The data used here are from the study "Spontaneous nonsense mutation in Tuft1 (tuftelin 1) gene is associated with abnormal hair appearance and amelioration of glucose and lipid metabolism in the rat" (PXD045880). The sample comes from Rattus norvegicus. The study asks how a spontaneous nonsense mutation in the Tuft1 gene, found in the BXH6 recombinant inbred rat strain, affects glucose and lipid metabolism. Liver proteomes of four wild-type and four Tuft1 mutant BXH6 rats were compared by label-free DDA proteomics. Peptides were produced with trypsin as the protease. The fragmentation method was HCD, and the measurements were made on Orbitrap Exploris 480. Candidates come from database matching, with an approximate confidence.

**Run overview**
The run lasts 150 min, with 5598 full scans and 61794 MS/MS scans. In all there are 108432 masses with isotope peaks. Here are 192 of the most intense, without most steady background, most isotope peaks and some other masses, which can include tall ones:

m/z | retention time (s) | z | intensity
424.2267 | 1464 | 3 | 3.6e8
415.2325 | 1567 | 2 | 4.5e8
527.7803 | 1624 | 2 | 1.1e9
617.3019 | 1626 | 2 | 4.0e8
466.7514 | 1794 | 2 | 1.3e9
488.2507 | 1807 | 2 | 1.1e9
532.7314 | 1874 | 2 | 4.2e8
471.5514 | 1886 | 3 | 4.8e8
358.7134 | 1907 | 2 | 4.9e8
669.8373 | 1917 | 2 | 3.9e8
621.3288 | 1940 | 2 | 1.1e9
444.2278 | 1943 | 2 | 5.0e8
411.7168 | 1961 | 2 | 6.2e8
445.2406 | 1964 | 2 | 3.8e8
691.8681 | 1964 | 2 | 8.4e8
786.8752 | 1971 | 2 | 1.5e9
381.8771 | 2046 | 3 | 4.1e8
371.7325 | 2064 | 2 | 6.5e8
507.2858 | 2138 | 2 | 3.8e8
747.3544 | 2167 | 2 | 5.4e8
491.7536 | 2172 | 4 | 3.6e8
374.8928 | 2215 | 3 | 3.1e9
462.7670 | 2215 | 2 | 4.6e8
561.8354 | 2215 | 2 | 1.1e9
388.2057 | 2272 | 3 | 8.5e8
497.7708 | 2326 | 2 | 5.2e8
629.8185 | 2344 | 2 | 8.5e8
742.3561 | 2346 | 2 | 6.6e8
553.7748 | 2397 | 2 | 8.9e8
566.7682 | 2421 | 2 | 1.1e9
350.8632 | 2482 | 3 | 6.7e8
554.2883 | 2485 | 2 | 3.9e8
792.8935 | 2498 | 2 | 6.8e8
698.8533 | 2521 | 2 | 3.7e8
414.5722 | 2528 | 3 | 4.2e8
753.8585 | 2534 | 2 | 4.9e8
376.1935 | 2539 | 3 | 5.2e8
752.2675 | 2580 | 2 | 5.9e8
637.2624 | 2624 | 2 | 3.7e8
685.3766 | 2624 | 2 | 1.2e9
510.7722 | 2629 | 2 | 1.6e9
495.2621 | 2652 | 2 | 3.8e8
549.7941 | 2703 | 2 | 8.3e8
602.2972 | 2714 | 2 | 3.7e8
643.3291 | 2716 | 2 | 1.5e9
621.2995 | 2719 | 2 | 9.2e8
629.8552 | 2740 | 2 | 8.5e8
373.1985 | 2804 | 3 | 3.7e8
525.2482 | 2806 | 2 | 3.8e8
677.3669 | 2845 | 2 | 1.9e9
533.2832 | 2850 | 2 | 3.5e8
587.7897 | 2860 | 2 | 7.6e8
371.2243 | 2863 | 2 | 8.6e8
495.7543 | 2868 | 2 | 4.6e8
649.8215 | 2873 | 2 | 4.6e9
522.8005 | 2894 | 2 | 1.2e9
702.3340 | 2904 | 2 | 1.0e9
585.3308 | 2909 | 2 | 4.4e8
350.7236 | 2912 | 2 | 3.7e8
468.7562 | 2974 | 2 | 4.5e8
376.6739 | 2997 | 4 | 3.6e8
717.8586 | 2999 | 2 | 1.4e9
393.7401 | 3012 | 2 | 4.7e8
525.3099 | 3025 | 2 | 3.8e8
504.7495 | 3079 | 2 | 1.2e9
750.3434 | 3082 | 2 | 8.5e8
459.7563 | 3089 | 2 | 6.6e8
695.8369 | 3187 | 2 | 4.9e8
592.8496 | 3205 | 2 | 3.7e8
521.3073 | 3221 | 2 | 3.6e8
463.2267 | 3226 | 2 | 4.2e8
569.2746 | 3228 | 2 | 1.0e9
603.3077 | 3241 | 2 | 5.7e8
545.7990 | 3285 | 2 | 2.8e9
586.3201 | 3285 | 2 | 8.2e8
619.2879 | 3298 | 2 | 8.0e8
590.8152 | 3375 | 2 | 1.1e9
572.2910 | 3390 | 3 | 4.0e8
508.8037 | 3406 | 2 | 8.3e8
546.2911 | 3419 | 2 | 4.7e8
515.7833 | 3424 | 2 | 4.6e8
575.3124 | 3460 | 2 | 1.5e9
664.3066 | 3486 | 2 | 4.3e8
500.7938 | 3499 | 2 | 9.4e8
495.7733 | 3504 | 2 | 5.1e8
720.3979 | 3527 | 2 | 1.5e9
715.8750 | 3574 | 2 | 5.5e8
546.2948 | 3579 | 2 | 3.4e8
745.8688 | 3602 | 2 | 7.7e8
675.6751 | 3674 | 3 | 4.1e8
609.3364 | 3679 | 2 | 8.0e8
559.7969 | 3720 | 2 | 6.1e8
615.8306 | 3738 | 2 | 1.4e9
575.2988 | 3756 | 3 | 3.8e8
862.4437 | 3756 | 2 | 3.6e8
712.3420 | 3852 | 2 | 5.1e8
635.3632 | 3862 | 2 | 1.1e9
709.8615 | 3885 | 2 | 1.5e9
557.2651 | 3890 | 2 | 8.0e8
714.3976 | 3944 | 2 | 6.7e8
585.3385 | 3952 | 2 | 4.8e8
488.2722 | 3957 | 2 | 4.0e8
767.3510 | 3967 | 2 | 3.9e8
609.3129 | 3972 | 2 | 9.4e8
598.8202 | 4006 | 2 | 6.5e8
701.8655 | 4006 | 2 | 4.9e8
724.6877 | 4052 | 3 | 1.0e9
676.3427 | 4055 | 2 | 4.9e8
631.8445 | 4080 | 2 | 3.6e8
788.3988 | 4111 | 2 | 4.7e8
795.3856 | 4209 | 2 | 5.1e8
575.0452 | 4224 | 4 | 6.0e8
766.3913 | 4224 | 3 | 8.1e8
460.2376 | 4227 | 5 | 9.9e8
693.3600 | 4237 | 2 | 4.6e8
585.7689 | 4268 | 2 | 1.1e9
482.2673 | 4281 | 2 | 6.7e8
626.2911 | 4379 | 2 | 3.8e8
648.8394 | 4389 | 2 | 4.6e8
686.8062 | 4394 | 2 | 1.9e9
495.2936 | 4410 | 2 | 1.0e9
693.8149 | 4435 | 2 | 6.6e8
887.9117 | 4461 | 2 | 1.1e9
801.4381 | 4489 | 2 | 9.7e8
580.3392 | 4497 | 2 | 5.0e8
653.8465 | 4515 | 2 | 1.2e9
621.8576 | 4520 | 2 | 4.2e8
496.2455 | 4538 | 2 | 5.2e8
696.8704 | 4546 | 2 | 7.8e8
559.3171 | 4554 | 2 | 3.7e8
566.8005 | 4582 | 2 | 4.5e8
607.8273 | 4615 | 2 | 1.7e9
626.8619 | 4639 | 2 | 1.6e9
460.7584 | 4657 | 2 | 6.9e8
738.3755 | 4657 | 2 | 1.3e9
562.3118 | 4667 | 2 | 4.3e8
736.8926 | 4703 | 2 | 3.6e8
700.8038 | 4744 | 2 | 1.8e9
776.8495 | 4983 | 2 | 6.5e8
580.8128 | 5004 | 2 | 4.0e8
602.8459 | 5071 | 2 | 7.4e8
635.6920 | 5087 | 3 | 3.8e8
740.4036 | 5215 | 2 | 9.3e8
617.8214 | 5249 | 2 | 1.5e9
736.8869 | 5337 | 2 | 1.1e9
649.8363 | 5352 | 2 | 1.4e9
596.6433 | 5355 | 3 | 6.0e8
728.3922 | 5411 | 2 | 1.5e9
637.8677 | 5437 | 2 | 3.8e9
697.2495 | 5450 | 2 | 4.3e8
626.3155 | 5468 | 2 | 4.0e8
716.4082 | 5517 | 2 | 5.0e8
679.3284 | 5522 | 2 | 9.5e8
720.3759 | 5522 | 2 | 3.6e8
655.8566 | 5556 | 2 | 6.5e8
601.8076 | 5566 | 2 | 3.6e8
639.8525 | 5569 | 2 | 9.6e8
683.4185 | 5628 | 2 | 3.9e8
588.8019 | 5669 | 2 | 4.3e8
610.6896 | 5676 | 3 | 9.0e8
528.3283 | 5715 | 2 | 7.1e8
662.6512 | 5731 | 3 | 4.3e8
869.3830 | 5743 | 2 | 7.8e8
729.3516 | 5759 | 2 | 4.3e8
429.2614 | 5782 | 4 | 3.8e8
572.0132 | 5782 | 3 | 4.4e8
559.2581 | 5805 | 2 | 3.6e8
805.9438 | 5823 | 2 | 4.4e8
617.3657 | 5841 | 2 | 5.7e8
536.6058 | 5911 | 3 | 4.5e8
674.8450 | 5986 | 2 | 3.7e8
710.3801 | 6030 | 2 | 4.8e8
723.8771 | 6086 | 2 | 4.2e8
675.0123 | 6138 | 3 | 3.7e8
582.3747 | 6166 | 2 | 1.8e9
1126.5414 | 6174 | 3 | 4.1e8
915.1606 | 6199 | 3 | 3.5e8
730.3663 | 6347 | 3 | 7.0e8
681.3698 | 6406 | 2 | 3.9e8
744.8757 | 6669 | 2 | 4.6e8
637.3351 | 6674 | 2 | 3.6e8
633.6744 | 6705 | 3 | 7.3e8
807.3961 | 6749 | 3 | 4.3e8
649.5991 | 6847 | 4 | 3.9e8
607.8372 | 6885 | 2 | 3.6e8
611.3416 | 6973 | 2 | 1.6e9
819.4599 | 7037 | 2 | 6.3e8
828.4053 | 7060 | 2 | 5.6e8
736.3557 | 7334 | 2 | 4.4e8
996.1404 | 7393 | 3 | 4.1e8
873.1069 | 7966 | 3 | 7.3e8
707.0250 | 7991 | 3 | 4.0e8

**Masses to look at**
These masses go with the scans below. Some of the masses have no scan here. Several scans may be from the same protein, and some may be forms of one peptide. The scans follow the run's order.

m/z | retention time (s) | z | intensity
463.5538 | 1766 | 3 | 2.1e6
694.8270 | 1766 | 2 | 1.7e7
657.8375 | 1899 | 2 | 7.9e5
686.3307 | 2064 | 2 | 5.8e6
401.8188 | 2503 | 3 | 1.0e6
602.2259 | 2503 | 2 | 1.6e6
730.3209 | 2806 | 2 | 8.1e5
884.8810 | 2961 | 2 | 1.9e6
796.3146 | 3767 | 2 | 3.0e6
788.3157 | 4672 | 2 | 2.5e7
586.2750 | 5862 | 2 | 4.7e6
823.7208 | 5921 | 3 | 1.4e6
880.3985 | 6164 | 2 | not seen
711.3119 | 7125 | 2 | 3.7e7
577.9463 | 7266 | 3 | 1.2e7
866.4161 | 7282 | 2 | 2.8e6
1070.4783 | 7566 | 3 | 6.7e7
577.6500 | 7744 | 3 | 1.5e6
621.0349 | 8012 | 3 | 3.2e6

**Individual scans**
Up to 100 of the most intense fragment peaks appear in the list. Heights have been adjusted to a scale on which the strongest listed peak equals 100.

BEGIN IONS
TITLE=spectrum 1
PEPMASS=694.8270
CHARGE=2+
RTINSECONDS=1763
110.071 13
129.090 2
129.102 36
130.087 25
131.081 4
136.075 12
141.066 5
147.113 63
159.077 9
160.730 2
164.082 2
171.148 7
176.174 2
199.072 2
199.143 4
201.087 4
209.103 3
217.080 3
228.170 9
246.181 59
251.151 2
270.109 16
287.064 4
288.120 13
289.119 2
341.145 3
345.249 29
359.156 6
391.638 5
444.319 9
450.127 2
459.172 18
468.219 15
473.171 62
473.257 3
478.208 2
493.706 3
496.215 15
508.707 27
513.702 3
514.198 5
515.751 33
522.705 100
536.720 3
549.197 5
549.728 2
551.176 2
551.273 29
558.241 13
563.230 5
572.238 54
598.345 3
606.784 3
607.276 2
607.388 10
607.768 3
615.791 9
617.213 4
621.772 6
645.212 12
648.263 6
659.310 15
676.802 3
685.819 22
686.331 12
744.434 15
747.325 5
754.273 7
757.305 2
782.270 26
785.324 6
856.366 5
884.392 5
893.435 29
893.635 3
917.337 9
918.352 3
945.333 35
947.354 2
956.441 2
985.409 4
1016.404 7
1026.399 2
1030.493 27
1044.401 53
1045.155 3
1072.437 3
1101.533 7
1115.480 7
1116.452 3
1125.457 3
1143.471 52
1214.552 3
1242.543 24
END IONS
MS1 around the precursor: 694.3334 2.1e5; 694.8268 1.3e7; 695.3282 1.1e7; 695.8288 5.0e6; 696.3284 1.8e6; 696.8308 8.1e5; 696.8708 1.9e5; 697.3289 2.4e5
Marked peaks: 147.113 y1 +K, 246.181 y2 +V, 345.249 y3 +V, 444.319 y4 +V, 744.434 y6 +HY, 893.435 y7 +C[Methylthio], 1030.493 y8 +H, 515.751 y8++, 1101.533 y9 +A, 551.273 y9++, 615.791 y10++ +E, 659.310 y11++ +S, 159.077 b2 +AS, 288.120 b3 +E, 359.156 b4 +A, 496.215 b5 +H, 645.212 b6 +C[Methylthio], 782.270 b7 +H, 391.638 b7++, 945.333 b8 +Y, 473.171 b8++, 1044.401 b9 +V, 522.705 b9++, 1143.471 b10 +V, 572.238 b10++, 1242.543 b11 +V, 621.772 b11++, 129.102 y1-H2O, 130.087 y1-NH3, 228.170 y2-H2O, 606.784 y10-H2O++, 607.276 y10-NH3++, 141.066 b2-H2O, 270.109 b3-H2O, 341.145 b4-H2O, 478.208 b5-H2O, 1026.399 b9-H2O, 513.702 b9-H2O++, 1125.457 b10-H2O, 563.230 b10-H2O++, 131.081 a2, 468.219 a5, 617.213 a6, 754.273 a7, 917.337 a8, 1016.404 a9, 1115.480 a10, 685.819 p-H2O++, 171.148 internal-VV-CO, 199.072 internal-SE-H2O, 199.143 internal-VV, 201.087 internal-EA, 209.103 internal-AH, 217.080 internal-SE, 287.064 internal-HC[Methylthio], 450.127 internal-C[Methylthio]HY, 549.197 internal-C[Methylthio]HYV, 110.071 immonium H, 136.075 immonium Y
Peptide matches:
  ASEAHC[Methylthio]HYVVVK (99%)

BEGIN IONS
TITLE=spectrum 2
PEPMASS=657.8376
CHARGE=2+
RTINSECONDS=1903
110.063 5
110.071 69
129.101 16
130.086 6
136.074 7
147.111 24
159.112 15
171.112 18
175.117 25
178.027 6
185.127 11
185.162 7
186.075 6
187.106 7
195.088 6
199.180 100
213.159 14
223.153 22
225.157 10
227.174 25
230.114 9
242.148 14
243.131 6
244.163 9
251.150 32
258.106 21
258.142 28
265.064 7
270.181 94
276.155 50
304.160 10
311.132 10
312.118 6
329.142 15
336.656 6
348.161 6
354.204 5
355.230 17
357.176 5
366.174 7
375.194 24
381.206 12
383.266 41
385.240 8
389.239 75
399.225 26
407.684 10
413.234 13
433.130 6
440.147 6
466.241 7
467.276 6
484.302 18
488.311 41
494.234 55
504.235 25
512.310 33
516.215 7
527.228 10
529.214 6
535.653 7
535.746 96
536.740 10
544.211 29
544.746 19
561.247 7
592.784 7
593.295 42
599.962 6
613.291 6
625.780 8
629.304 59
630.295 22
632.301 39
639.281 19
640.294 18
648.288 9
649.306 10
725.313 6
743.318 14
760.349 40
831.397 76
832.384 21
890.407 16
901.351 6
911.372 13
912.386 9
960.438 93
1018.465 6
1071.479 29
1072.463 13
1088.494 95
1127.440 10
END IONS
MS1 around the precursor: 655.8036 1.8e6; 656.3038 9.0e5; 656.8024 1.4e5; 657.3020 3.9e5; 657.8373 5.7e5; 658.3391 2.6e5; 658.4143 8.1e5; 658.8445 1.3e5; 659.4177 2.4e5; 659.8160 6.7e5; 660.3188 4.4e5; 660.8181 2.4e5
Marked peaks: 175.117 y1 +R, 304.160 y2 +E, 375.194 y3 +A, 504.235 y4 +E, 632.301 y5 +Q, 760.349 y6 +Q, 831.397 y7 +A, 960.438 y8 +E, 1088.494 y9 +Q, 544.746 y9++, 227.174 b2 +LI, 355.230 b3 +Q, 743.318 y6-NH3, 407.684 y7-NH3++, 1071.479 y9-NH3, 535.746 y9-H2O++, 592.784 y10-NH3++, 199.180 a2, 649.306 p-NH3++, 311.132 internal-QEA-H2O, 329.142 internal-QEA
Peptide matches:
  LIQEAQQEAER (99%)

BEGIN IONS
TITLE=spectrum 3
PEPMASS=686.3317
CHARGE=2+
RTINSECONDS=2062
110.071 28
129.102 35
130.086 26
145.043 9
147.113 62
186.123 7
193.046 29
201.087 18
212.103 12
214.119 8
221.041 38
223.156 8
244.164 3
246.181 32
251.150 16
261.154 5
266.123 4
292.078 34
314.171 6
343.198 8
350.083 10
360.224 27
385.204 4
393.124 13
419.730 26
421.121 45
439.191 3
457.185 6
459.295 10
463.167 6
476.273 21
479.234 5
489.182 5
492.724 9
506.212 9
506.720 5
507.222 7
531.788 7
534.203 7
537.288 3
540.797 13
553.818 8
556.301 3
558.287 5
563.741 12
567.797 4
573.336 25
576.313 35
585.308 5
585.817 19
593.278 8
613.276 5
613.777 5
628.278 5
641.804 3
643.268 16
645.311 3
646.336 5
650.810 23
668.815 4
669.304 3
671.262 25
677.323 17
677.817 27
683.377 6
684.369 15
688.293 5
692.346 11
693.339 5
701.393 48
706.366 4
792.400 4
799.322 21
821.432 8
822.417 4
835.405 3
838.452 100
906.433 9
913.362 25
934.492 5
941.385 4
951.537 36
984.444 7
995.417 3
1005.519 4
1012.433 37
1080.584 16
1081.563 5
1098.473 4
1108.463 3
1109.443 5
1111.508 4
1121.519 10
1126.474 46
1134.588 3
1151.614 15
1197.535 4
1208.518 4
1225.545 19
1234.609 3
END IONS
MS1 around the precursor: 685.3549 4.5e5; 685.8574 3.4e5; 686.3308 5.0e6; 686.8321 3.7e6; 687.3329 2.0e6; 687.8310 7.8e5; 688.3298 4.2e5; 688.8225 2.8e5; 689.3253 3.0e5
Marked peaks: 147.113 y1 +K, 246.181 y2 +V, 360.224 y3 +N, 459.295 y4 +V, 573.336 y5 +N, 701.393 y6 +Q, 838.452 y7 +H, 419.730 y7++, 951.537 y8 +L, 476.273 y8++, 1080.584 y9 +E, 540.797 y9++, 1151.614 y10 +A, 576.313 y10++, 650.810 y11++ +C[Methylthio], 221.041 b2 +AC[Methylthio], 292.078 b3 +A, 421.121 b4 +E, 534.203 b5 +L, 671.262 b6 +H, 799.322 b7 +Q, 913.362 b8 +N, 457.185 b8++, 1012.433 b9 +V, 506.720 b9++, 1126.474 b10 +N, 563.741 b10++, 1225.545 b11 +V, 613.276 b11++, 129.102 y1-H2O, 130.086 y1-NH3, 343.198 y3-NH3, 684.369 y6-NH3, 821.432 y7-NH3, 531.788 y9-H2O++, 1134.588 y10-NH3, 567.797 y10-NH3++, 641.804 y11-H2O++, 1108.463 b10-H2O, 1109.443 b10-NH3, 1208.518 b11-NH3, 193.046 a2, 393.124 a4, 506.212 a5, 643.268 a6, 984.444 a9, 677.323 p-H2O++, 677.817 p-NH3++, 186.123 internal-NV-CO, 201.087 internal-AE, 214.119 internal-NV, 223.156 internal-LH-CO, 251.150 internal-LH, 266.123 internal-HQ, 314.171 internal-AEL, 350.083 internal-C[Methylthio]AE, 463.167 internal-C[Methylthio]AEL, 479.234 internal-HQNV, 110.071 immonium H, 507.222 b9++ 13C, 613.777 b11++ 13C
Peptide matches:
  AC[Methylthio]AELHQNVNVK (99%)

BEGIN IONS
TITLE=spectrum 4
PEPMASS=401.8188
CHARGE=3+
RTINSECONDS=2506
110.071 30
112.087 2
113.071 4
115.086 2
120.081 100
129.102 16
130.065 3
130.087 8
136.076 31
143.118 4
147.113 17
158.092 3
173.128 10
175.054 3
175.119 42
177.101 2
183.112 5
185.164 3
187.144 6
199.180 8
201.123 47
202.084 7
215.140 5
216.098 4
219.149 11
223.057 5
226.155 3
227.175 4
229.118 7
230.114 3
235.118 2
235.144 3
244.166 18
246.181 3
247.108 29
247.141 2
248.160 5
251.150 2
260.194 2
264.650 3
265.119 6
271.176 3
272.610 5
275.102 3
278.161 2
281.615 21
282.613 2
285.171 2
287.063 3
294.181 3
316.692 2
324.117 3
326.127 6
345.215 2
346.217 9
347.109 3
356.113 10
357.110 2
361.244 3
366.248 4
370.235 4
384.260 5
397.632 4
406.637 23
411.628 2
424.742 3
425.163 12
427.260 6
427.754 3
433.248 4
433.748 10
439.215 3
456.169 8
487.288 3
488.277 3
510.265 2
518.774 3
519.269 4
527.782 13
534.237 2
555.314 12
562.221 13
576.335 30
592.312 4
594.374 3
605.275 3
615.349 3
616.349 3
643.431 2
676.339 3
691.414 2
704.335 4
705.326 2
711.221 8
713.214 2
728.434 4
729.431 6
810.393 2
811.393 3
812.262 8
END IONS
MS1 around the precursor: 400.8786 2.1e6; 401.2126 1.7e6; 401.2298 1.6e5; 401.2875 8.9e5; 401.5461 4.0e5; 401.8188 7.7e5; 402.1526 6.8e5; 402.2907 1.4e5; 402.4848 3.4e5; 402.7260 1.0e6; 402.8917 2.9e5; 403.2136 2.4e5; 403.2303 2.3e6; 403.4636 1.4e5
Marked peaks: 175.119 y1 +R, 324.117 y2 +C[Methylthio], 425.163 y3 +T, 562.221 y4 +H, 281.615 y4++, 711.221 y5 +C[Methylthio], 356.113 y5++, 812.262 y6 +T, 406.637 y6++, 456.169 y7++ +V, 158.092 y1-NH3, 272.610 y4-H2O++, 347.109 y5-H2O++, 397.632 y6-H2O++, 275.102 b2-H2O, 265.119 a2, 110.071 immonium H, 112.087 immonium R-NH3, 136.076 immonium Y
Peptide matches:
  EYVTC[Methylthio]HTC[Methylthio]R (99%)
Apparently also in the isolation window: FGMHLQAATPK, charge 3, m/z 400.88; its peaks: 147.113 y1, 244.166 y2, 345.215 y3, 487.288 y5, 615.349 y6, 728.434 y7

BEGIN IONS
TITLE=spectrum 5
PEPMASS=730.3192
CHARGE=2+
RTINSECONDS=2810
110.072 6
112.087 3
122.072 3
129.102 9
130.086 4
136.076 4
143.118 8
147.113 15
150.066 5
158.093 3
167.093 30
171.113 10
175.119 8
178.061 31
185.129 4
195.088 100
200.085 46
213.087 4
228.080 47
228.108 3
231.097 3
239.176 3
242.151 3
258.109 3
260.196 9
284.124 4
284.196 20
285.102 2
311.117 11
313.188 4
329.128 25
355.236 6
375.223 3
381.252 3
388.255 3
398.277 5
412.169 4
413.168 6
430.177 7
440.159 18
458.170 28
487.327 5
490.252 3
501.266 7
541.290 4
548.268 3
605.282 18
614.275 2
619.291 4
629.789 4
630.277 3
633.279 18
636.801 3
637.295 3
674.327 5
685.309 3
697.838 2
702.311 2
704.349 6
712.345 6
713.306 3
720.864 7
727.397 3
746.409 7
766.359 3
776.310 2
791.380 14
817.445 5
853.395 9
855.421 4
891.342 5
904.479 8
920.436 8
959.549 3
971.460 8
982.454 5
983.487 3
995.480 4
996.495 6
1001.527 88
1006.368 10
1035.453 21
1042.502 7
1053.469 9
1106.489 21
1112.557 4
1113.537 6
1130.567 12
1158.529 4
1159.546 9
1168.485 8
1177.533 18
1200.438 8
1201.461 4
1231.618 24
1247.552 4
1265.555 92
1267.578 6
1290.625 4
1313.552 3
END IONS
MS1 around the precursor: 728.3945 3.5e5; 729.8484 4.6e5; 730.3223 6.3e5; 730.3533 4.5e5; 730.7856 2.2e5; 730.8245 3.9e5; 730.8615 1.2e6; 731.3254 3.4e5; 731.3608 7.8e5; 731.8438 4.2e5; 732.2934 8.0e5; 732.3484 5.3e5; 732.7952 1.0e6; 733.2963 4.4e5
Marked peaks: 147.113 y1 +K, 260.196 y2 +L, 375.223 y3 +D, 490.252 y4 +D, 619.291 y5 +E, 766.359 y6 +F, 853.395 y7 +S, 1053.469 y9 +AE, 1168.485 y10 +D, 1265.555 y11 +P, 633.279 y11++, 195.088 b2 +GH, 1200.438 b11, 129.102 y1-H2O, 130.086 y1-NH3, 1035.453 y9-H2O, 1247.552 y11-H2O, 412.169 b8-H2O++, 167.093 a2, 284.124 internal-PDA, 413.168 internal-PDAE, 110.072 immonium H
Peptide matches:
  GHPDAESFEDDLK (99%)

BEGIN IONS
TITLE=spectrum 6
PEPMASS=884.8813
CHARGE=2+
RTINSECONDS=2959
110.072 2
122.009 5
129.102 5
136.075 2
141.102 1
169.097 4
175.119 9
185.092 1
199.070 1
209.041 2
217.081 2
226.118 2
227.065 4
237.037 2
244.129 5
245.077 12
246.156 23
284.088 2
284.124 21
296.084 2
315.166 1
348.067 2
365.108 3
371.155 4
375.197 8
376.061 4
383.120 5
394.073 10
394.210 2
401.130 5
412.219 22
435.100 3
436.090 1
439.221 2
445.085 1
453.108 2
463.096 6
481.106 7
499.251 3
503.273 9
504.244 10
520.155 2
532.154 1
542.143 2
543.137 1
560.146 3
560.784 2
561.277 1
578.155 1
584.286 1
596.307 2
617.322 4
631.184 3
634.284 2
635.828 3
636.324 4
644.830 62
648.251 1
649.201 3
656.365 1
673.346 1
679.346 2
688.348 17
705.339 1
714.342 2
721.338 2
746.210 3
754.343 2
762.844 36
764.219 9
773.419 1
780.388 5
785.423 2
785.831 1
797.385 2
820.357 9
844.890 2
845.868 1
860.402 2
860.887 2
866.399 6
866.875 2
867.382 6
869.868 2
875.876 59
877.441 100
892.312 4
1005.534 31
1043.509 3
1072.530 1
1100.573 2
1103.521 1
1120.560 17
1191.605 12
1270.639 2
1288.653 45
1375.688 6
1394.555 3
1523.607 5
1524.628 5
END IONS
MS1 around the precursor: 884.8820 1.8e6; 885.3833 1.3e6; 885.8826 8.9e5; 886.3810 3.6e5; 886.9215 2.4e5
Marked peaks: 175.119 y1 +R, 246.156 y2 +A, 375.197 y3 +E, 504.244 y4 +E, 617.322 y5 +I, 780.388 y6 +Y, 877.441 y7 +P, 439.221 y7++, 1005.534 y8 +K, 503.273 y8++, 1120.560 y9 +D, 560.784 y9++, 1191.605 y10 +A, 596.307 y10++, 1288.653 y11 +P, 644.830 y11++, 1375.688 y12 +S, 688.348 y12++, 762.844 y13++ +C[Methylthio], 820.357 y14++ +D, 245.077 b2 +ED, 394.073 b3 +C[Methylthio], 481.106 b4 +S, 578.155 b5 +P, 649.201 b6 +A, 764.219 b7 +D, 892.312 b8 +K, 1394.555 b12, 1523.607 b13 +E, 860.402 y7-NH3, 1103.521 y9-NH3, 1270.639 y11-H2O, 635.828 y11-H2O++, 636.324 y11-NH3++, 679.346 y12-H2O++, 754.343 y13-NH3++, 227.065 b2-H2O, 376.061 b3-H2O, 463.096 b4-H2O, 560.146 b5-H2O, 631.184 b6-H2O, 746.210 b7-H2O, 217.081 a2, 453.108 a4, 875.876 p-H2O++, 141.102 internal-PA-CO, 169.097 internal-PA, 185.092 internal-SP, 209.041 internal-C[Methylthio]S-CO, 237.037 internal-C[Methylthio]S, 244.129 internal-DK, 284.124 internal-PAD, 315.166 internal-ADK, 371.155 internal-SPAD, 412.219 internal-PADK, 136.075 immonium Y
Peptide matches:
  EDC[Methylthio]SPADKPYIEEAR (99%)

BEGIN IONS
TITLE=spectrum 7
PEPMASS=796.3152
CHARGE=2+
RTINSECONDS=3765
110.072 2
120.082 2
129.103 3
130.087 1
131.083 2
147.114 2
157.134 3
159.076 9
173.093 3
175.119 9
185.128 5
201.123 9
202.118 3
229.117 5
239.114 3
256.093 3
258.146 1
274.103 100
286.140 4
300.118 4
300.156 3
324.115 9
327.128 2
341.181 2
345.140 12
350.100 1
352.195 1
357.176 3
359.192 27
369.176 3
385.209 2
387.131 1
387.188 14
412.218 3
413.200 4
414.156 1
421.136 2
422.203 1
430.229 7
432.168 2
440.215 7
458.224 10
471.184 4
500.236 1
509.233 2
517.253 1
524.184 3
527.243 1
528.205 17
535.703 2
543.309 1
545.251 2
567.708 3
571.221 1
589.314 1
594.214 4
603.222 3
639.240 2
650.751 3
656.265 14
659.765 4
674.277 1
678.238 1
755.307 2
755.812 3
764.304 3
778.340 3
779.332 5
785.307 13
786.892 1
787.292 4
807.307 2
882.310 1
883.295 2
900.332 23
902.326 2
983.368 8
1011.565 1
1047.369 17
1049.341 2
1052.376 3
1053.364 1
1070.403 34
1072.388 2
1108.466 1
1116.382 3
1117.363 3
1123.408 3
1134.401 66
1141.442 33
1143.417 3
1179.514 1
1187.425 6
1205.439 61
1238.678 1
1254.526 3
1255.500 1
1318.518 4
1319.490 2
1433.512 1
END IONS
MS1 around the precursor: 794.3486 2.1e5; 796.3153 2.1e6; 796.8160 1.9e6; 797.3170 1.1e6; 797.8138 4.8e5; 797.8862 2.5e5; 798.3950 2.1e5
Marked peaks: 175.119 y1 +R, 324.115 y2 +C[Methylthio], 471.184 y3 +F, 528.205 y4 +G, 656.265 y5 +Q, 785.307 y6 +E, 900.332 y7 +D, 1047.369 y8 +M[Oxidation], 524.184 y8++, 1134.401 y9 +S, 567.708 y9++, 1205.439 y10 +A, 603.222 y10++, 1318.518 y11 +I, 659.765 y11++, 159.076 b2 +TG, 274.103 b3 +D, 387.188 b4 +I, 458.224 b5 +A, 545.251 b6 +S, 639.240 y5-NH3, 983.368 y8-CH4SO, 1070.403 y9-CH4SO, 1116.382 y9-H2O, 535.703 y9-CH4SO++, 1141.442 y10-CH4SO, 1187.425 y10-H2O, 571.221 y10-CH4SO++, 594.214 y10-H2O++, 1254.526 y11-CH4SO, 256.093 b3-H2O, 369.176 b4-H2O, 440.215 b5-H2O, 527.243 b6-H2O, 674.277 b7-H2O, 131.083 a2, 359.192 a4, 430.229 a5, 157.134 internal-IA-CO, 185.128 internal-IA, 201.123 internal-DI-CO, 229.117 internal-DI, 286.140 internal-GDI, 300.156 internal-DIA, 350.100 internal-SM[Oxidation]D, 357.176 internal-GDIA, 421.136 internal-ASM[Oxidation]D, 120.082 immonium F
Peptide matches:
  TGDIASM[Oxidation]DEQGFC[Methylthio]R (99%)

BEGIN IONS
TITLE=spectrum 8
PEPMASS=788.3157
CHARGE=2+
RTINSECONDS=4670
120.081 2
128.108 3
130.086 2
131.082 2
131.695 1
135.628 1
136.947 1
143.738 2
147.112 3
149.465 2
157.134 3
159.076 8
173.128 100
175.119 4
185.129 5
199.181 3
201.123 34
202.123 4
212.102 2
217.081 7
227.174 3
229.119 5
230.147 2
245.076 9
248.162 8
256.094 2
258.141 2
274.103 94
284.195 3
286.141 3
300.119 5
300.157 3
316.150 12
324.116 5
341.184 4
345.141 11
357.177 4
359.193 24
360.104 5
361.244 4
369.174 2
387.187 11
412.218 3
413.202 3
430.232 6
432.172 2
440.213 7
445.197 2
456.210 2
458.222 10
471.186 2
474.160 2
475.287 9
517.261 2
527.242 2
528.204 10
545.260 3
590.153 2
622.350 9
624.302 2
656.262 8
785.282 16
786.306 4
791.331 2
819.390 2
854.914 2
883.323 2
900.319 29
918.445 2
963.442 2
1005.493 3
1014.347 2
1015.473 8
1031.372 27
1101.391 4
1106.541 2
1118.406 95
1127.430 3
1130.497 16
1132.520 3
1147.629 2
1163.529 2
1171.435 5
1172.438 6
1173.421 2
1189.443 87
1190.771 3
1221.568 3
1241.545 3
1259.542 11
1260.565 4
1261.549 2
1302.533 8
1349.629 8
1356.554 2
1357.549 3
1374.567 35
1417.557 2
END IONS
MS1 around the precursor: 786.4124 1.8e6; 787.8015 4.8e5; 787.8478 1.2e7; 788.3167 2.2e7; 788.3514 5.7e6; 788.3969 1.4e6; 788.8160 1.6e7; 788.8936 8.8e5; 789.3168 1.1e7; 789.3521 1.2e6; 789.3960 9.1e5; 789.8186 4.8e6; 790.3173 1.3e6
Against scan 7, the neutral mass is about 16.00 Da lighter. Recurring here: scan 7's b5, b6, y1, y2, y3, y4, y5 and y7. Moved by the same mass: that scan's y8 to 1031.372, y9 to 1118.406, y10 to 1189.443, y11 to 1302.533.
Marked peaks: 175.119 y1 +R, 324.116 y2 +C[Methylthio], 471.186 y3 +F, 528.204 y4 +G, 656.262 y5 +Q, 900.319 y7 +DE, 1031.372 y8 +M, 1118.406 y9 +S, 1189.443 y10 +A, 1302.533 y11 +I, 1417.557 y12 +D, 159.076 b2 +TG, 274.103 b3 +D, 387.187 b4 +I, 458.222 b5 +A, 545.260 b6 +S, 791.331 b8 +MD, 883.323 y7-NH3, 1014.347 y8-NH3, 1101.391 y9-NH3, 1171.435 y10-H2O, 256.094 b3-H2O, 369.174 b4-H2O, 440.213 b5-H2O, 527.242 b6-H2O, 131.082 a2, 359.193 a4, 430.232 a5, 517.261 a6, 157.134 internal-IA-CO, 185.129 internal-IA, 217.081 internal-DE-CO, 229.119 internal-DI, 245.076 internal-DE, 286.141 internal-GDI, 300.157 internal-DIA, 357.177 internal-GDIA, 120.081 immonium F, 1172.438 y10-H2O 13C
Peptide matches:
  TGDIASMDEQGFC[Methylthio]R (99%)
Apparently also in the isolation window: SIDEDDDYFNLTK, charge 2, m/z 787.85; its peaks: 147.112 y1, 201.123 b2, 248.162 y2, 316.150 b3, 361.244 y3, 475.287 y4, 1015.473 y8, 1130.497 y9, 1259.542 y10, 1374.567 y11

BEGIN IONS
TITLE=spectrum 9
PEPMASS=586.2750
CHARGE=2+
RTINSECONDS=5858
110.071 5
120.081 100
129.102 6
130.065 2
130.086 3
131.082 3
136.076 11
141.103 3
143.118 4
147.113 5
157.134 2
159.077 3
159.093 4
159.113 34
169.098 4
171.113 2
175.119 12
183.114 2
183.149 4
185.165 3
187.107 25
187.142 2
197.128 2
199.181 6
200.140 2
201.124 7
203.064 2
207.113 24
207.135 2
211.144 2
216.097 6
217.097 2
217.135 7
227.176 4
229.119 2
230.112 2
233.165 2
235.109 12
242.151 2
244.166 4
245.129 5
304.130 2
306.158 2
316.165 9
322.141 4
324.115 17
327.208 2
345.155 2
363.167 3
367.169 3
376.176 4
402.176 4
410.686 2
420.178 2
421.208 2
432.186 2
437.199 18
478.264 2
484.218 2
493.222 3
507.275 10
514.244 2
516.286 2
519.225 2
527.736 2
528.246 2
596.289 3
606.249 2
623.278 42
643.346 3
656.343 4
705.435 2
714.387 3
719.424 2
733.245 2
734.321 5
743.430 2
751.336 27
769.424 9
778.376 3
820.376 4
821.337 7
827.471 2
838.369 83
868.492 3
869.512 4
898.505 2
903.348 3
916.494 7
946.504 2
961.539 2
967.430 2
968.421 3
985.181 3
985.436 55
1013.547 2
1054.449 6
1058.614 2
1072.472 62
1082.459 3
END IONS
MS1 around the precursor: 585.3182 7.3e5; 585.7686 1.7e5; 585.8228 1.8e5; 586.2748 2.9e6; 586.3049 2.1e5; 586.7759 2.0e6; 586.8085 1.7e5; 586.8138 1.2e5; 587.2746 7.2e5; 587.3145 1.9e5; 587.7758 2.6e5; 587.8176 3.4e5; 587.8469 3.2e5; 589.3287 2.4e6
Marked peaks: 175.119 y1 +R, 324.115 y2 +C[Methylthio], 437.199 y3 +L, 623.278 y4 +W, 751.336 y5 +Q, 838.369 y6 +S, 985.436 y7 +F, 493.222 y7++, 1072.472 y8 +S, 187.107 b2 +VS, 421.208 b4 +FS, 606.249 y4-NH3, 821.337 y6-NH3, 410.686 y6-H2O++, 967.430 y7-H2O, 484.218 y7-H2O++, 1054.449 y8-H2O, 527.736 y8-H2O++, 169.098 b2-H2O, 316.165 b3-H2O, 159.113 a2, 207.113 internal-SF-CO, 216.097 internal-SQ, 217.097 internal-SF-H2O, 235.109 internal-SF, 304.130 internal-SFS-H2O, 322.141 internal-SFS, 345.155 internal-FSQ-H2O, 363.167 internal-FSQ, 402.176 internal-SQW, 120.081 immonium F, 159.093 immonium W
Peptide matches:
  VSFSQWLC[Methylthio]R (99%)

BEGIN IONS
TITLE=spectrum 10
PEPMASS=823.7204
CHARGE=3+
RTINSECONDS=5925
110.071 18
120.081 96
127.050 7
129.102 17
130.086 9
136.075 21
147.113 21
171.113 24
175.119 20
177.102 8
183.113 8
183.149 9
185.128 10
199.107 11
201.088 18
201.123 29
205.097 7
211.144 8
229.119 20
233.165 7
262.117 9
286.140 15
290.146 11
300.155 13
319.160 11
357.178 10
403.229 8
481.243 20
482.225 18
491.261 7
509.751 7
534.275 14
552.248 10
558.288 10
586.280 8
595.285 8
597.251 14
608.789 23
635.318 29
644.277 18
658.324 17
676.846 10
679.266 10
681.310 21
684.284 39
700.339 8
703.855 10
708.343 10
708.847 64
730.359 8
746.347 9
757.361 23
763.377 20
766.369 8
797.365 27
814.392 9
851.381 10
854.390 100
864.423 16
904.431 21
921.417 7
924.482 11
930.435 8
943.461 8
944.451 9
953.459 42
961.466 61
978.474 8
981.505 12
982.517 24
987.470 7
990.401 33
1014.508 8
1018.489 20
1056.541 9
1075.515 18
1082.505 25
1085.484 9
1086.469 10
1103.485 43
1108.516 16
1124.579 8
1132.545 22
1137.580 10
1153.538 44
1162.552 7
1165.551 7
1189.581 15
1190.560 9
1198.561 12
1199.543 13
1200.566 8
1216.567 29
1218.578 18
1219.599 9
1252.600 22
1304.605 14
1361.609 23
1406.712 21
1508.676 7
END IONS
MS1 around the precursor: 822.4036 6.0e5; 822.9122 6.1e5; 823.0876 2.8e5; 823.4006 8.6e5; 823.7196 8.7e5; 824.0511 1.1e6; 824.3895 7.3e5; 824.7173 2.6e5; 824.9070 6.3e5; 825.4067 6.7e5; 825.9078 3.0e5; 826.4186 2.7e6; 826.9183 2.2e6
Marked peaks: 175.119 y1 +R, 290.146 y2 +D, 403.229 y3 +L, 534.275 y4 +M, 635.318 y5 +T, 763.377 y6 +Q, 864.423 y7 +T, 481.243 y8++ +P, 1018.489 y9 +G, 509.751 y9++, 1075.515 y10 +G, 1132.545 y11 +G, 595.285 y12++ +G, 1304.605 y13 +D, 1361.609 y14 +G, 681.310 y14++, 644.277 b6, 757.361 b7 +L, 904.431 b8 +F, 961.466 b9 +G, 1108.516 b10 +F, 1165.551 b11 +G, 1508.676 b16, 746.347 y6-NH3, 943.461 y8-H2O, 944.451 y8-NH3, 586.280 y12-H2O++, 262.117 internal-GFG, 110.071 immonium H, 120.081 immonium F
Peptide matches:
  TNHSGFLFGFGDGGGGPTQTMLDR (99%)

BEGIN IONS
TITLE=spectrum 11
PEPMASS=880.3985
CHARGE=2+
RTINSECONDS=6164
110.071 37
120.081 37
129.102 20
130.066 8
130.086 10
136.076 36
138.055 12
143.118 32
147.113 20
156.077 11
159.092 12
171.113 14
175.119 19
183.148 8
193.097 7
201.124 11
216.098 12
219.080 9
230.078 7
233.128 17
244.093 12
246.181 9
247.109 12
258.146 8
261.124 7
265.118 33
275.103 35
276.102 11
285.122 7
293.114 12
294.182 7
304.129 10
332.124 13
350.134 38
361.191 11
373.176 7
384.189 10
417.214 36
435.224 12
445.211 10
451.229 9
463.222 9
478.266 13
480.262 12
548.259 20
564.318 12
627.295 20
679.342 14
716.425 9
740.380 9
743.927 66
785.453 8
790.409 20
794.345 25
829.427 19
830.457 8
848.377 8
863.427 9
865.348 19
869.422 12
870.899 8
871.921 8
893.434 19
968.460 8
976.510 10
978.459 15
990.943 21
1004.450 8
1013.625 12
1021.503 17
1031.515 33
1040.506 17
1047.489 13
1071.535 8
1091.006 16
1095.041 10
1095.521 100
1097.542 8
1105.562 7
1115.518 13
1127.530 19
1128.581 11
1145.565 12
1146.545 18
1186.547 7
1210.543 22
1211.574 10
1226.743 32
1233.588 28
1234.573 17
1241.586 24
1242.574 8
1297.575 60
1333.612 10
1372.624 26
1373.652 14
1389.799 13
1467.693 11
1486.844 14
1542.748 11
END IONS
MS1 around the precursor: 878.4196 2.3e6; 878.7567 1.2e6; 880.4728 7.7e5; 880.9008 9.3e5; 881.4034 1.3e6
Marked peaks: 147.113 y1 +K, 294.182 y2 +F, 480.262 y3 +W, 627.295 y4 +M[Oxidation], 740.380 y5 +I, 869.422 y6 +E, 1095.521 y8 +PE, 548.259 y8++, 1210.543 y9 +D, 1297.575 y10 +S, 1467.693 y12 +GI, 293.114 b2 +EY, 350.134 b3 +G, 463.222 b4 +I, 129.102 y1-H2O, 130.086 y1-NH3, 1031.515 y8-CH4SO, 1146.545 y9-CH4SO, 275.103 b2-H2O, 332.124 b3-H2O, 445.211 b4-H2O, 265.118 a2, 435.224 a4, 258.146 internal-GIS, 120.081 immonium F, 136.076 immonium Y, 159.092 immonium W
Peptide matches:
  EYGISDPEEIM[Oxidation]WFK (99%)

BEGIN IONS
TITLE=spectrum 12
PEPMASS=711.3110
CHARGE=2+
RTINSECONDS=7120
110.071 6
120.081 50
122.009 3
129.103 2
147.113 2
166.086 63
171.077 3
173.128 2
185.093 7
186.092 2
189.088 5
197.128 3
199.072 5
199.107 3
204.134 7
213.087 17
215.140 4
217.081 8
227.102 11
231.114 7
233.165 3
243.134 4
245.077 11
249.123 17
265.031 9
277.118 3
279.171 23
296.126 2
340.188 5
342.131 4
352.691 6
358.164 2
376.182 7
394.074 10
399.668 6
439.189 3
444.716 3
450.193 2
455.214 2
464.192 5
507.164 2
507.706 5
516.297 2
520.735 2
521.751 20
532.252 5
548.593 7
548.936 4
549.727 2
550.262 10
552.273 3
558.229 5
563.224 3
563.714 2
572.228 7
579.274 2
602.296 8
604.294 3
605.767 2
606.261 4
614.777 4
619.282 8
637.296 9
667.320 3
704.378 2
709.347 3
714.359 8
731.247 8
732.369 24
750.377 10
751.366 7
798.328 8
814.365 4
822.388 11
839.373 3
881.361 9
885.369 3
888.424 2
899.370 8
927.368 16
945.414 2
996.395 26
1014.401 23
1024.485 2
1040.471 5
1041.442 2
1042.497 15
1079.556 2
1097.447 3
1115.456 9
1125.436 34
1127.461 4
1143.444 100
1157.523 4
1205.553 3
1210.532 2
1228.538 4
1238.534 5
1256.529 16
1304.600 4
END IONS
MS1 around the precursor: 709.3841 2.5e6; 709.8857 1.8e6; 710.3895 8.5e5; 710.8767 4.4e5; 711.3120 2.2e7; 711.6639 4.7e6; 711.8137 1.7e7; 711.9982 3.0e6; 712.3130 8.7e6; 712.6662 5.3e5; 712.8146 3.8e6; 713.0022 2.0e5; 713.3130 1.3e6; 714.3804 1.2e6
Marked peaks: 166.086 y1 +F, 279.171 y2 +L, 217.081 b2 +ES, 550.262 b5 +PVH, 637.296 b6 +S, 750.377 b7 +I, 899.370 b8 +C[Methylthio], 450.193 b8++, 1014.401 b9 +D, 507.706 b9++, 1143.444 b10 +E, 572.228 b10++, 1256.529 b11 +L, 199.072 b2-H2O, 296.126 b3-H2O, 532.252 b5-H2O, 619.282 b6-H2O, 732.369 b7-H2O, 881.361 b8-H2O, 996.395 b9-H2O, 1125.436 b10-H2O, 563.224 b10-H2O++, 1238.534 b11-H2O, 189.088 a2, 1115.456 a10, 1228.538 a11, 185.093 internal-SP, 197.128 internal-PV, 215.140 internal-EL-CO, 243.134 internal-EL, 245.077 internal-DE, 265.031 internal-C[Methylthio]D, 394.074 internal-C[Methylthio]DE, 110.071 immonium H, 120.081 immonium F
Peptide matches:
  ESPVHSIC[Methylthio]DELF (99%)

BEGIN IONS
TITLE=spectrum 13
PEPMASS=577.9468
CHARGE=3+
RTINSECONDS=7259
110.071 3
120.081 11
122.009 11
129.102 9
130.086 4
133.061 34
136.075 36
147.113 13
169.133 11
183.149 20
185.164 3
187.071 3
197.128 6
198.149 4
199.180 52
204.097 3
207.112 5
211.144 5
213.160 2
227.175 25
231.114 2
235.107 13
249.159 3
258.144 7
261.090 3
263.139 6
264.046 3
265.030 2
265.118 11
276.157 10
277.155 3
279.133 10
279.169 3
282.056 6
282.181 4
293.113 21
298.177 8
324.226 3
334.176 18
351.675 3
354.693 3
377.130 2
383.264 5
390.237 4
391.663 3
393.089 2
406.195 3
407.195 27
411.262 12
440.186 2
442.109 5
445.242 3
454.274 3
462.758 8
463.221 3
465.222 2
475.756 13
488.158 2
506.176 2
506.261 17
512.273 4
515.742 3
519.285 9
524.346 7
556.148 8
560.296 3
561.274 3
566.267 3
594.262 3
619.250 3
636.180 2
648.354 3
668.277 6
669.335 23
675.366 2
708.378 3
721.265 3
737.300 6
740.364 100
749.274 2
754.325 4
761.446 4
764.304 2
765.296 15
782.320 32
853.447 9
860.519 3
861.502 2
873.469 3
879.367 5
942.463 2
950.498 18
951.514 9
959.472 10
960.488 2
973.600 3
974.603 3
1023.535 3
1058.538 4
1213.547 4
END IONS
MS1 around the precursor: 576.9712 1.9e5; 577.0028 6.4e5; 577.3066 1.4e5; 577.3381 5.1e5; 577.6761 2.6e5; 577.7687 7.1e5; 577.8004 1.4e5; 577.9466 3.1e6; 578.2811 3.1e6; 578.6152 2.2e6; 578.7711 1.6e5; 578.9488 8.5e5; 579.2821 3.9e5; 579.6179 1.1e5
Marked peaks: 147.113 y1 +K, 276.157 y2 +E, 407.195 y3 +M, 506.261 y4 +V, 669.335 y5 +Y, 740.364 y6 +A, 853.447 y7 +I, 950.498 y8 +P, 475.756 y8++, 1213.547 y10 +C[Methylthio]N, 227.175 b2 +LL, 390.237 b3 +Y, 519.285 b4 +E, 668.277 b5 +C[Methylthio], 782.320 b6 +N, 879.367 b7 +P, 129.102 y1-H2O, 130.086 y1-NH3, 258.144 y2-H2O, 764.304 b6-H2O, 765.296 b6-NH3, 199.180 a2, 754.325 a6, 183.149 internal-PI-CO, 207.112 internal-AY-CO, 211.144 internal-PI, 231.114 internal-VM, 235.107 internal-AY, 249.159 internal-LY-CO, 261.090 internal-ME, 263.139 internal-YV, 264.046 internal-C[Methylthio]N, 265.118 internal-YE-CO, 277.155 internal-LY, 282.181 internal-PIA, 293.113 internal-YE, 334.176 internal-AYV, 393.089 internal-EC[Methylthio]N, 406.195 internal-LYE, 442.109 internal-YEC[Methylthio], 445.242 internal-PIAY, 556.148 internal-YEC[Methylthio]N, 136.075 immonium Y
Peptide matches:
  LLYEC[Methylthio]NPIAYVMEK (99%)

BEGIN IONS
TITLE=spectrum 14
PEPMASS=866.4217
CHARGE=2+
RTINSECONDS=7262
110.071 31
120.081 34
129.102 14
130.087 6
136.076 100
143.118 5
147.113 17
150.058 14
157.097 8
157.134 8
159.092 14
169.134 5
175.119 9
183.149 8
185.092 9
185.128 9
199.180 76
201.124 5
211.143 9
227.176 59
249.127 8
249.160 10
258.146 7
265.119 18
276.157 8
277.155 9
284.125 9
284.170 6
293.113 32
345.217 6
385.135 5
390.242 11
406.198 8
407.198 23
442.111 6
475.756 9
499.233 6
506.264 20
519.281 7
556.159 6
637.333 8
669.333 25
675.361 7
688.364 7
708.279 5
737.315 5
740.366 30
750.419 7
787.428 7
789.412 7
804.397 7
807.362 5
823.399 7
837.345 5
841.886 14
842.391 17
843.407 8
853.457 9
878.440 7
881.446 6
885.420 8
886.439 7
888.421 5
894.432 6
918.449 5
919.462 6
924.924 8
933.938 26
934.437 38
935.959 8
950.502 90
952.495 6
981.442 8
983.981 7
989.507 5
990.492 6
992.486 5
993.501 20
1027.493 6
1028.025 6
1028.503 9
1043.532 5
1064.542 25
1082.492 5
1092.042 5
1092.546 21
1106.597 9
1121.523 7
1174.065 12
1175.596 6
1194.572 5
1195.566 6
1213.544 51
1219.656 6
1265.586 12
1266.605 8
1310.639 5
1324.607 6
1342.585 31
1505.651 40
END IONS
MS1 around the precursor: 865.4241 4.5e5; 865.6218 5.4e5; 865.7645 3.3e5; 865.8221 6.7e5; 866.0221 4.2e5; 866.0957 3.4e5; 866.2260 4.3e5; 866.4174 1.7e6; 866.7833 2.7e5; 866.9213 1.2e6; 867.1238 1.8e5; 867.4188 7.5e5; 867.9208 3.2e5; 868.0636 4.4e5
Same neutral mass as scan 13, in a different charge state and at about the same time. Shared peaks include scan 13's y3, y4, y5, y6, y7, y8, y8++ and y10.
Marked peaks: 147.113 y1 +K, 276.157 y2 +E, 407.198 y3 +M, 506.264 y4 +V, 669.333 y5 +Y, 740.366 y6 +A, 853.457 y7 +I, 950.502 y8 +P, 475.756 y8++, 1064.542 y9 +N, 1213.544 y10 +C[Methylthio], 1342.585 y11 +E, 1505.651 y12 +Y, 227.176 b2 +LL, 390.242 b3 +Y, 519.281 b4 +E, 129.102 y1-H2O, 130.087 y1-NH3, 258.146 y2-H2O, 199.180 a2, 157.134 internal-IA-CO, 183.149 internal-PI-CO, 185.128 internal-IA, 211.143 internal-PI, 249.160 internal-LY-CO, 265.119 internal-YE-CO, 277.155 internal-LY, 293.113 internal-YE, 406.198 internal-LYE, 442.111 internal-YEC[Methylthio], 136.076 immonium Y
Peptide matches:
  LLYEC[Methylthio]NPIAYVMEK (90%)

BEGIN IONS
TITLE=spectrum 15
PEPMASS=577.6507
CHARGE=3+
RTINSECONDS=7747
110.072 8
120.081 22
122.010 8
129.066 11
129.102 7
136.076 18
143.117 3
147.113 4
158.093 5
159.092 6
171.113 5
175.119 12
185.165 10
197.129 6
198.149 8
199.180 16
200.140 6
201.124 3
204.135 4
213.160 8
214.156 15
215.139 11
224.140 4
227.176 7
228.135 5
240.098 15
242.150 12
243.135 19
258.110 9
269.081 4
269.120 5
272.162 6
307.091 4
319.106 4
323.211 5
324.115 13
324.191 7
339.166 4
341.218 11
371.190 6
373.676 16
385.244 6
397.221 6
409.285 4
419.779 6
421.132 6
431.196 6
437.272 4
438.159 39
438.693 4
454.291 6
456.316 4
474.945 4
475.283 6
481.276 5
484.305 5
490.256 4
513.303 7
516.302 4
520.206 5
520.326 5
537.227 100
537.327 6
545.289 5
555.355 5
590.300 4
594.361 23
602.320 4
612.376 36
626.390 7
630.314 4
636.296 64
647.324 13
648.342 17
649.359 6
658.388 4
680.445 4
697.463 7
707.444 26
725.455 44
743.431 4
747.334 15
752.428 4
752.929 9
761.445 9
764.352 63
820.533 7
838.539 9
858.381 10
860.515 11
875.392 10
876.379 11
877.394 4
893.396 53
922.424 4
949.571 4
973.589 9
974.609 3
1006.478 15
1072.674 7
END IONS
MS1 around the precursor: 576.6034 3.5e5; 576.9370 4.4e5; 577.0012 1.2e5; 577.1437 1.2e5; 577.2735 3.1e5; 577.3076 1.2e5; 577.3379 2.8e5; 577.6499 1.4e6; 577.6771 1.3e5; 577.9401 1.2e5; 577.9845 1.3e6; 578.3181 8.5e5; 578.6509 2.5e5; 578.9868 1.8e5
Marked peaks: 175.119 y1 +R, 324.115 y2 +C[Methylthio], 438.159 y3 +N, 537.227 y4 +V, 269.120 y4++, 636.296 y5 +V, 764.352 y6 +Q, 893.396 y7 +E, 1006.478 y8 +L, 242.150 b2 +QI, 341.218 b3 +V, 555.355 b5 +LT, 612.376 b6 +G, 725.455 b7 +I, 838.539 b8 +L, 158.093 y1-NH3, 307.091 y2-NH3, 421.132 y3-NH3, 520.206 y4-NH3, 747.334 y6-NH3, 875.392 y7-H2O, 876.379 y7-NH3, 438.693 y7-NH3++, 630.314 y11-H2O++, 224.140 b2-H2O, 323.211 b3-H2O, 324.191 b3-NH3, 437.272 b4-NH3, 594.361 b6-H2O, 707.444 b7-H2O, 820.533 b8-H2O, 949.571 b9-H2O, 214.156 a2, 697.463 a7, 143.117 internal-GI-CO, 171.113 internal-GI, 185.165 internal-IV-CO, 197.129 internal-LT-H2O, 199.180 internal-IL-CO, 200.140 internal-QV-CO, 213.160 internal-IV, 215.139 internal-LT, 227.176 internal-IL, 228.135 internal-QV, 240.098 internal-EQ-H2O, 243.135 internal-LE, 258.110 internal-EQ, 272.162 internal-LTG, 371.190 internal-LEQ, 385.244 internal-LTGI
Peptide matches:
  QIVLTGILEQVVNC[Methylthio]R (99%)

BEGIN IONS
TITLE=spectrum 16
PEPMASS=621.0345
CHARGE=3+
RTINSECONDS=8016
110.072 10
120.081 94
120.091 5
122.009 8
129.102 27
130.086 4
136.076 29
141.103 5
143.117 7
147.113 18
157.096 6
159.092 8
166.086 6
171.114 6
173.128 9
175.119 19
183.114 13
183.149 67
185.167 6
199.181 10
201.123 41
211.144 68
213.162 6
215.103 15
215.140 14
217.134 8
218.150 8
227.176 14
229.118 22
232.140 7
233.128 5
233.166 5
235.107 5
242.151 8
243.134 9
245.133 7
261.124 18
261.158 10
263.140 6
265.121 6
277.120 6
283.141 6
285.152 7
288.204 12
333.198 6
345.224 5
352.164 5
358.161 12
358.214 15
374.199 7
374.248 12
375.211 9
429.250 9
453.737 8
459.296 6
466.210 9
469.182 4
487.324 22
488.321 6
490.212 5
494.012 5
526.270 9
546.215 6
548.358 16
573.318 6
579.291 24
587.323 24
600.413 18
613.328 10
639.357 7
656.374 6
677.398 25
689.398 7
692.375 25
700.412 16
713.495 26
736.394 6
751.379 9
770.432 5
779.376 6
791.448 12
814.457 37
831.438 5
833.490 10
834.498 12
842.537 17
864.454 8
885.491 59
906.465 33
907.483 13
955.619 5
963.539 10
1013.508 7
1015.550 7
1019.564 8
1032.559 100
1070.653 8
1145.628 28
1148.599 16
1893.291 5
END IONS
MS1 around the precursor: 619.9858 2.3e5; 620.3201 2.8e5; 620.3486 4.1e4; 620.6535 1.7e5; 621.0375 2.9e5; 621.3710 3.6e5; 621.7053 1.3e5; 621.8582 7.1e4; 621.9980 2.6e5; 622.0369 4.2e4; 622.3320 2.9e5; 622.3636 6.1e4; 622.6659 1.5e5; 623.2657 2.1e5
Marked peaks: 147.113 y1 +K, 218.150 y2 +A, 487.324 y5 +LGV, 600.413 y6 +L, 713.495 y7 +L, 842.537 y8 +E, 955.619 y9 +L, 1070.653 y10 +D, 215.103 b2 +DV, 352.164 b3 +H, 466.210 b4 +N, 579.291 b5 +L, 692.375 b6 +L, 791.448 b7 +V, 906.465 b8 +D, 453.737 b8++, 1019.564 b9 +L, 1148.599 b10 +E, 129.102 y1-H2O, 130.086 y1-NH3, 201.123 y2-NH3, 358.161 internal-DLE, 110.072 immonium H
Peptide matches:
  DVHNLLVDLELLLGVAK (99%)

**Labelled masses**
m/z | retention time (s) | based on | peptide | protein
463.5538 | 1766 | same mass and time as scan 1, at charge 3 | ASEAHC[Methylthio]HYVVVK | Acox1
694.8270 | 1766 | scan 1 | ASEAHC[Methylthio]HYVVVK | Acox1
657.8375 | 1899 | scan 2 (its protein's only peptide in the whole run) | LIQEAQQEAER | Ubap1 (rests on one peptide)
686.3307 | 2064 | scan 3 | AC[Methylthio]AELHQNVNVK | Vps35
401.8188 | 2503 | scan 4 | EYVTC[Methylthio]HTC[Methylthio]R | Eif2s2
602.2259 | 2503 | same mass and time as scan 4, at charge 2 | EYVTC[Methylthio]HTC[Methylthio]R | Eif2s2
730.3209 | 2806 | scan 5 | GHPDAESFEDDLK | Mthfr
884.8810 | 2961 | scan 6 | EDC[Methylthio]SPADKPYIEEAR | Cmbl
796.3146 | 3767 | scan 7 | TGDIASM[Oxidation]DEQGFC[Methylthio]R | Acsf2
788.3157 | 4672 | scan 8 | TGDIASMDEQGFC[Methylthio]R | Acsf2
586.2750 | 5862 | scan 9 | VSFSQWLC[Methylthio]R | Gfer
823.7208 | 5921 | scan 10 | TNHSGFLFGFGDGGGGPTQTMLDR | Man2c1
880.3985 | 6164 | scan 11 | EYGISDPEEIM[Oxidation]WFK | Acox1
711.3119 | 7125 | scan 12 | ESPVHSIC[Methylthio]DELF | Fbp1
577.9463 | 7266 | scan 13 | LLYEC[Methylthio]NPIAYVMEK | Fbp1
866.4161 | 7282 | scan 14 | LLYEC[Methylthio]NPIAYVMEK | Fbp1
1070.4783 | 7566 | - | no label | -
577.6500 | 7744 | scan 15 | QIVLTGILEQVVNC[Methylthio]R | Vps35
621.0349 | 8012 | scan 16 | DVHNLLVDLELLLGVAK | Man2c1

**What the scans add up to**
- Scans 1 and 11: 2 peptides of Peroxisomal acyl-coenzyme A oxidase 1 (Acox1, P07872). These scans cover residues 76-89 and 526-537 of its 661 residues.
- Scans 3 and 15: 2 peptides of Vacuolar protein sorting-associated protein 35 (Vps35, A0A8I6AI89). These scans cover residues 240-254 and 285-296 of its 796 residues.
- Scans 10 and 16: 2 peptides of Alpha-mannosidase 2C1 (Man2c1, P21139). These scans cover residues 183-199 and 451-474 of its 1040 residues.
- Scans 12, 13 and 14: 2 peptides of Fructose-1,6-bisphosphatase 1 (Fbp1, P19112). These scans cover residues 278-291 and 352-363 of its 363 residues.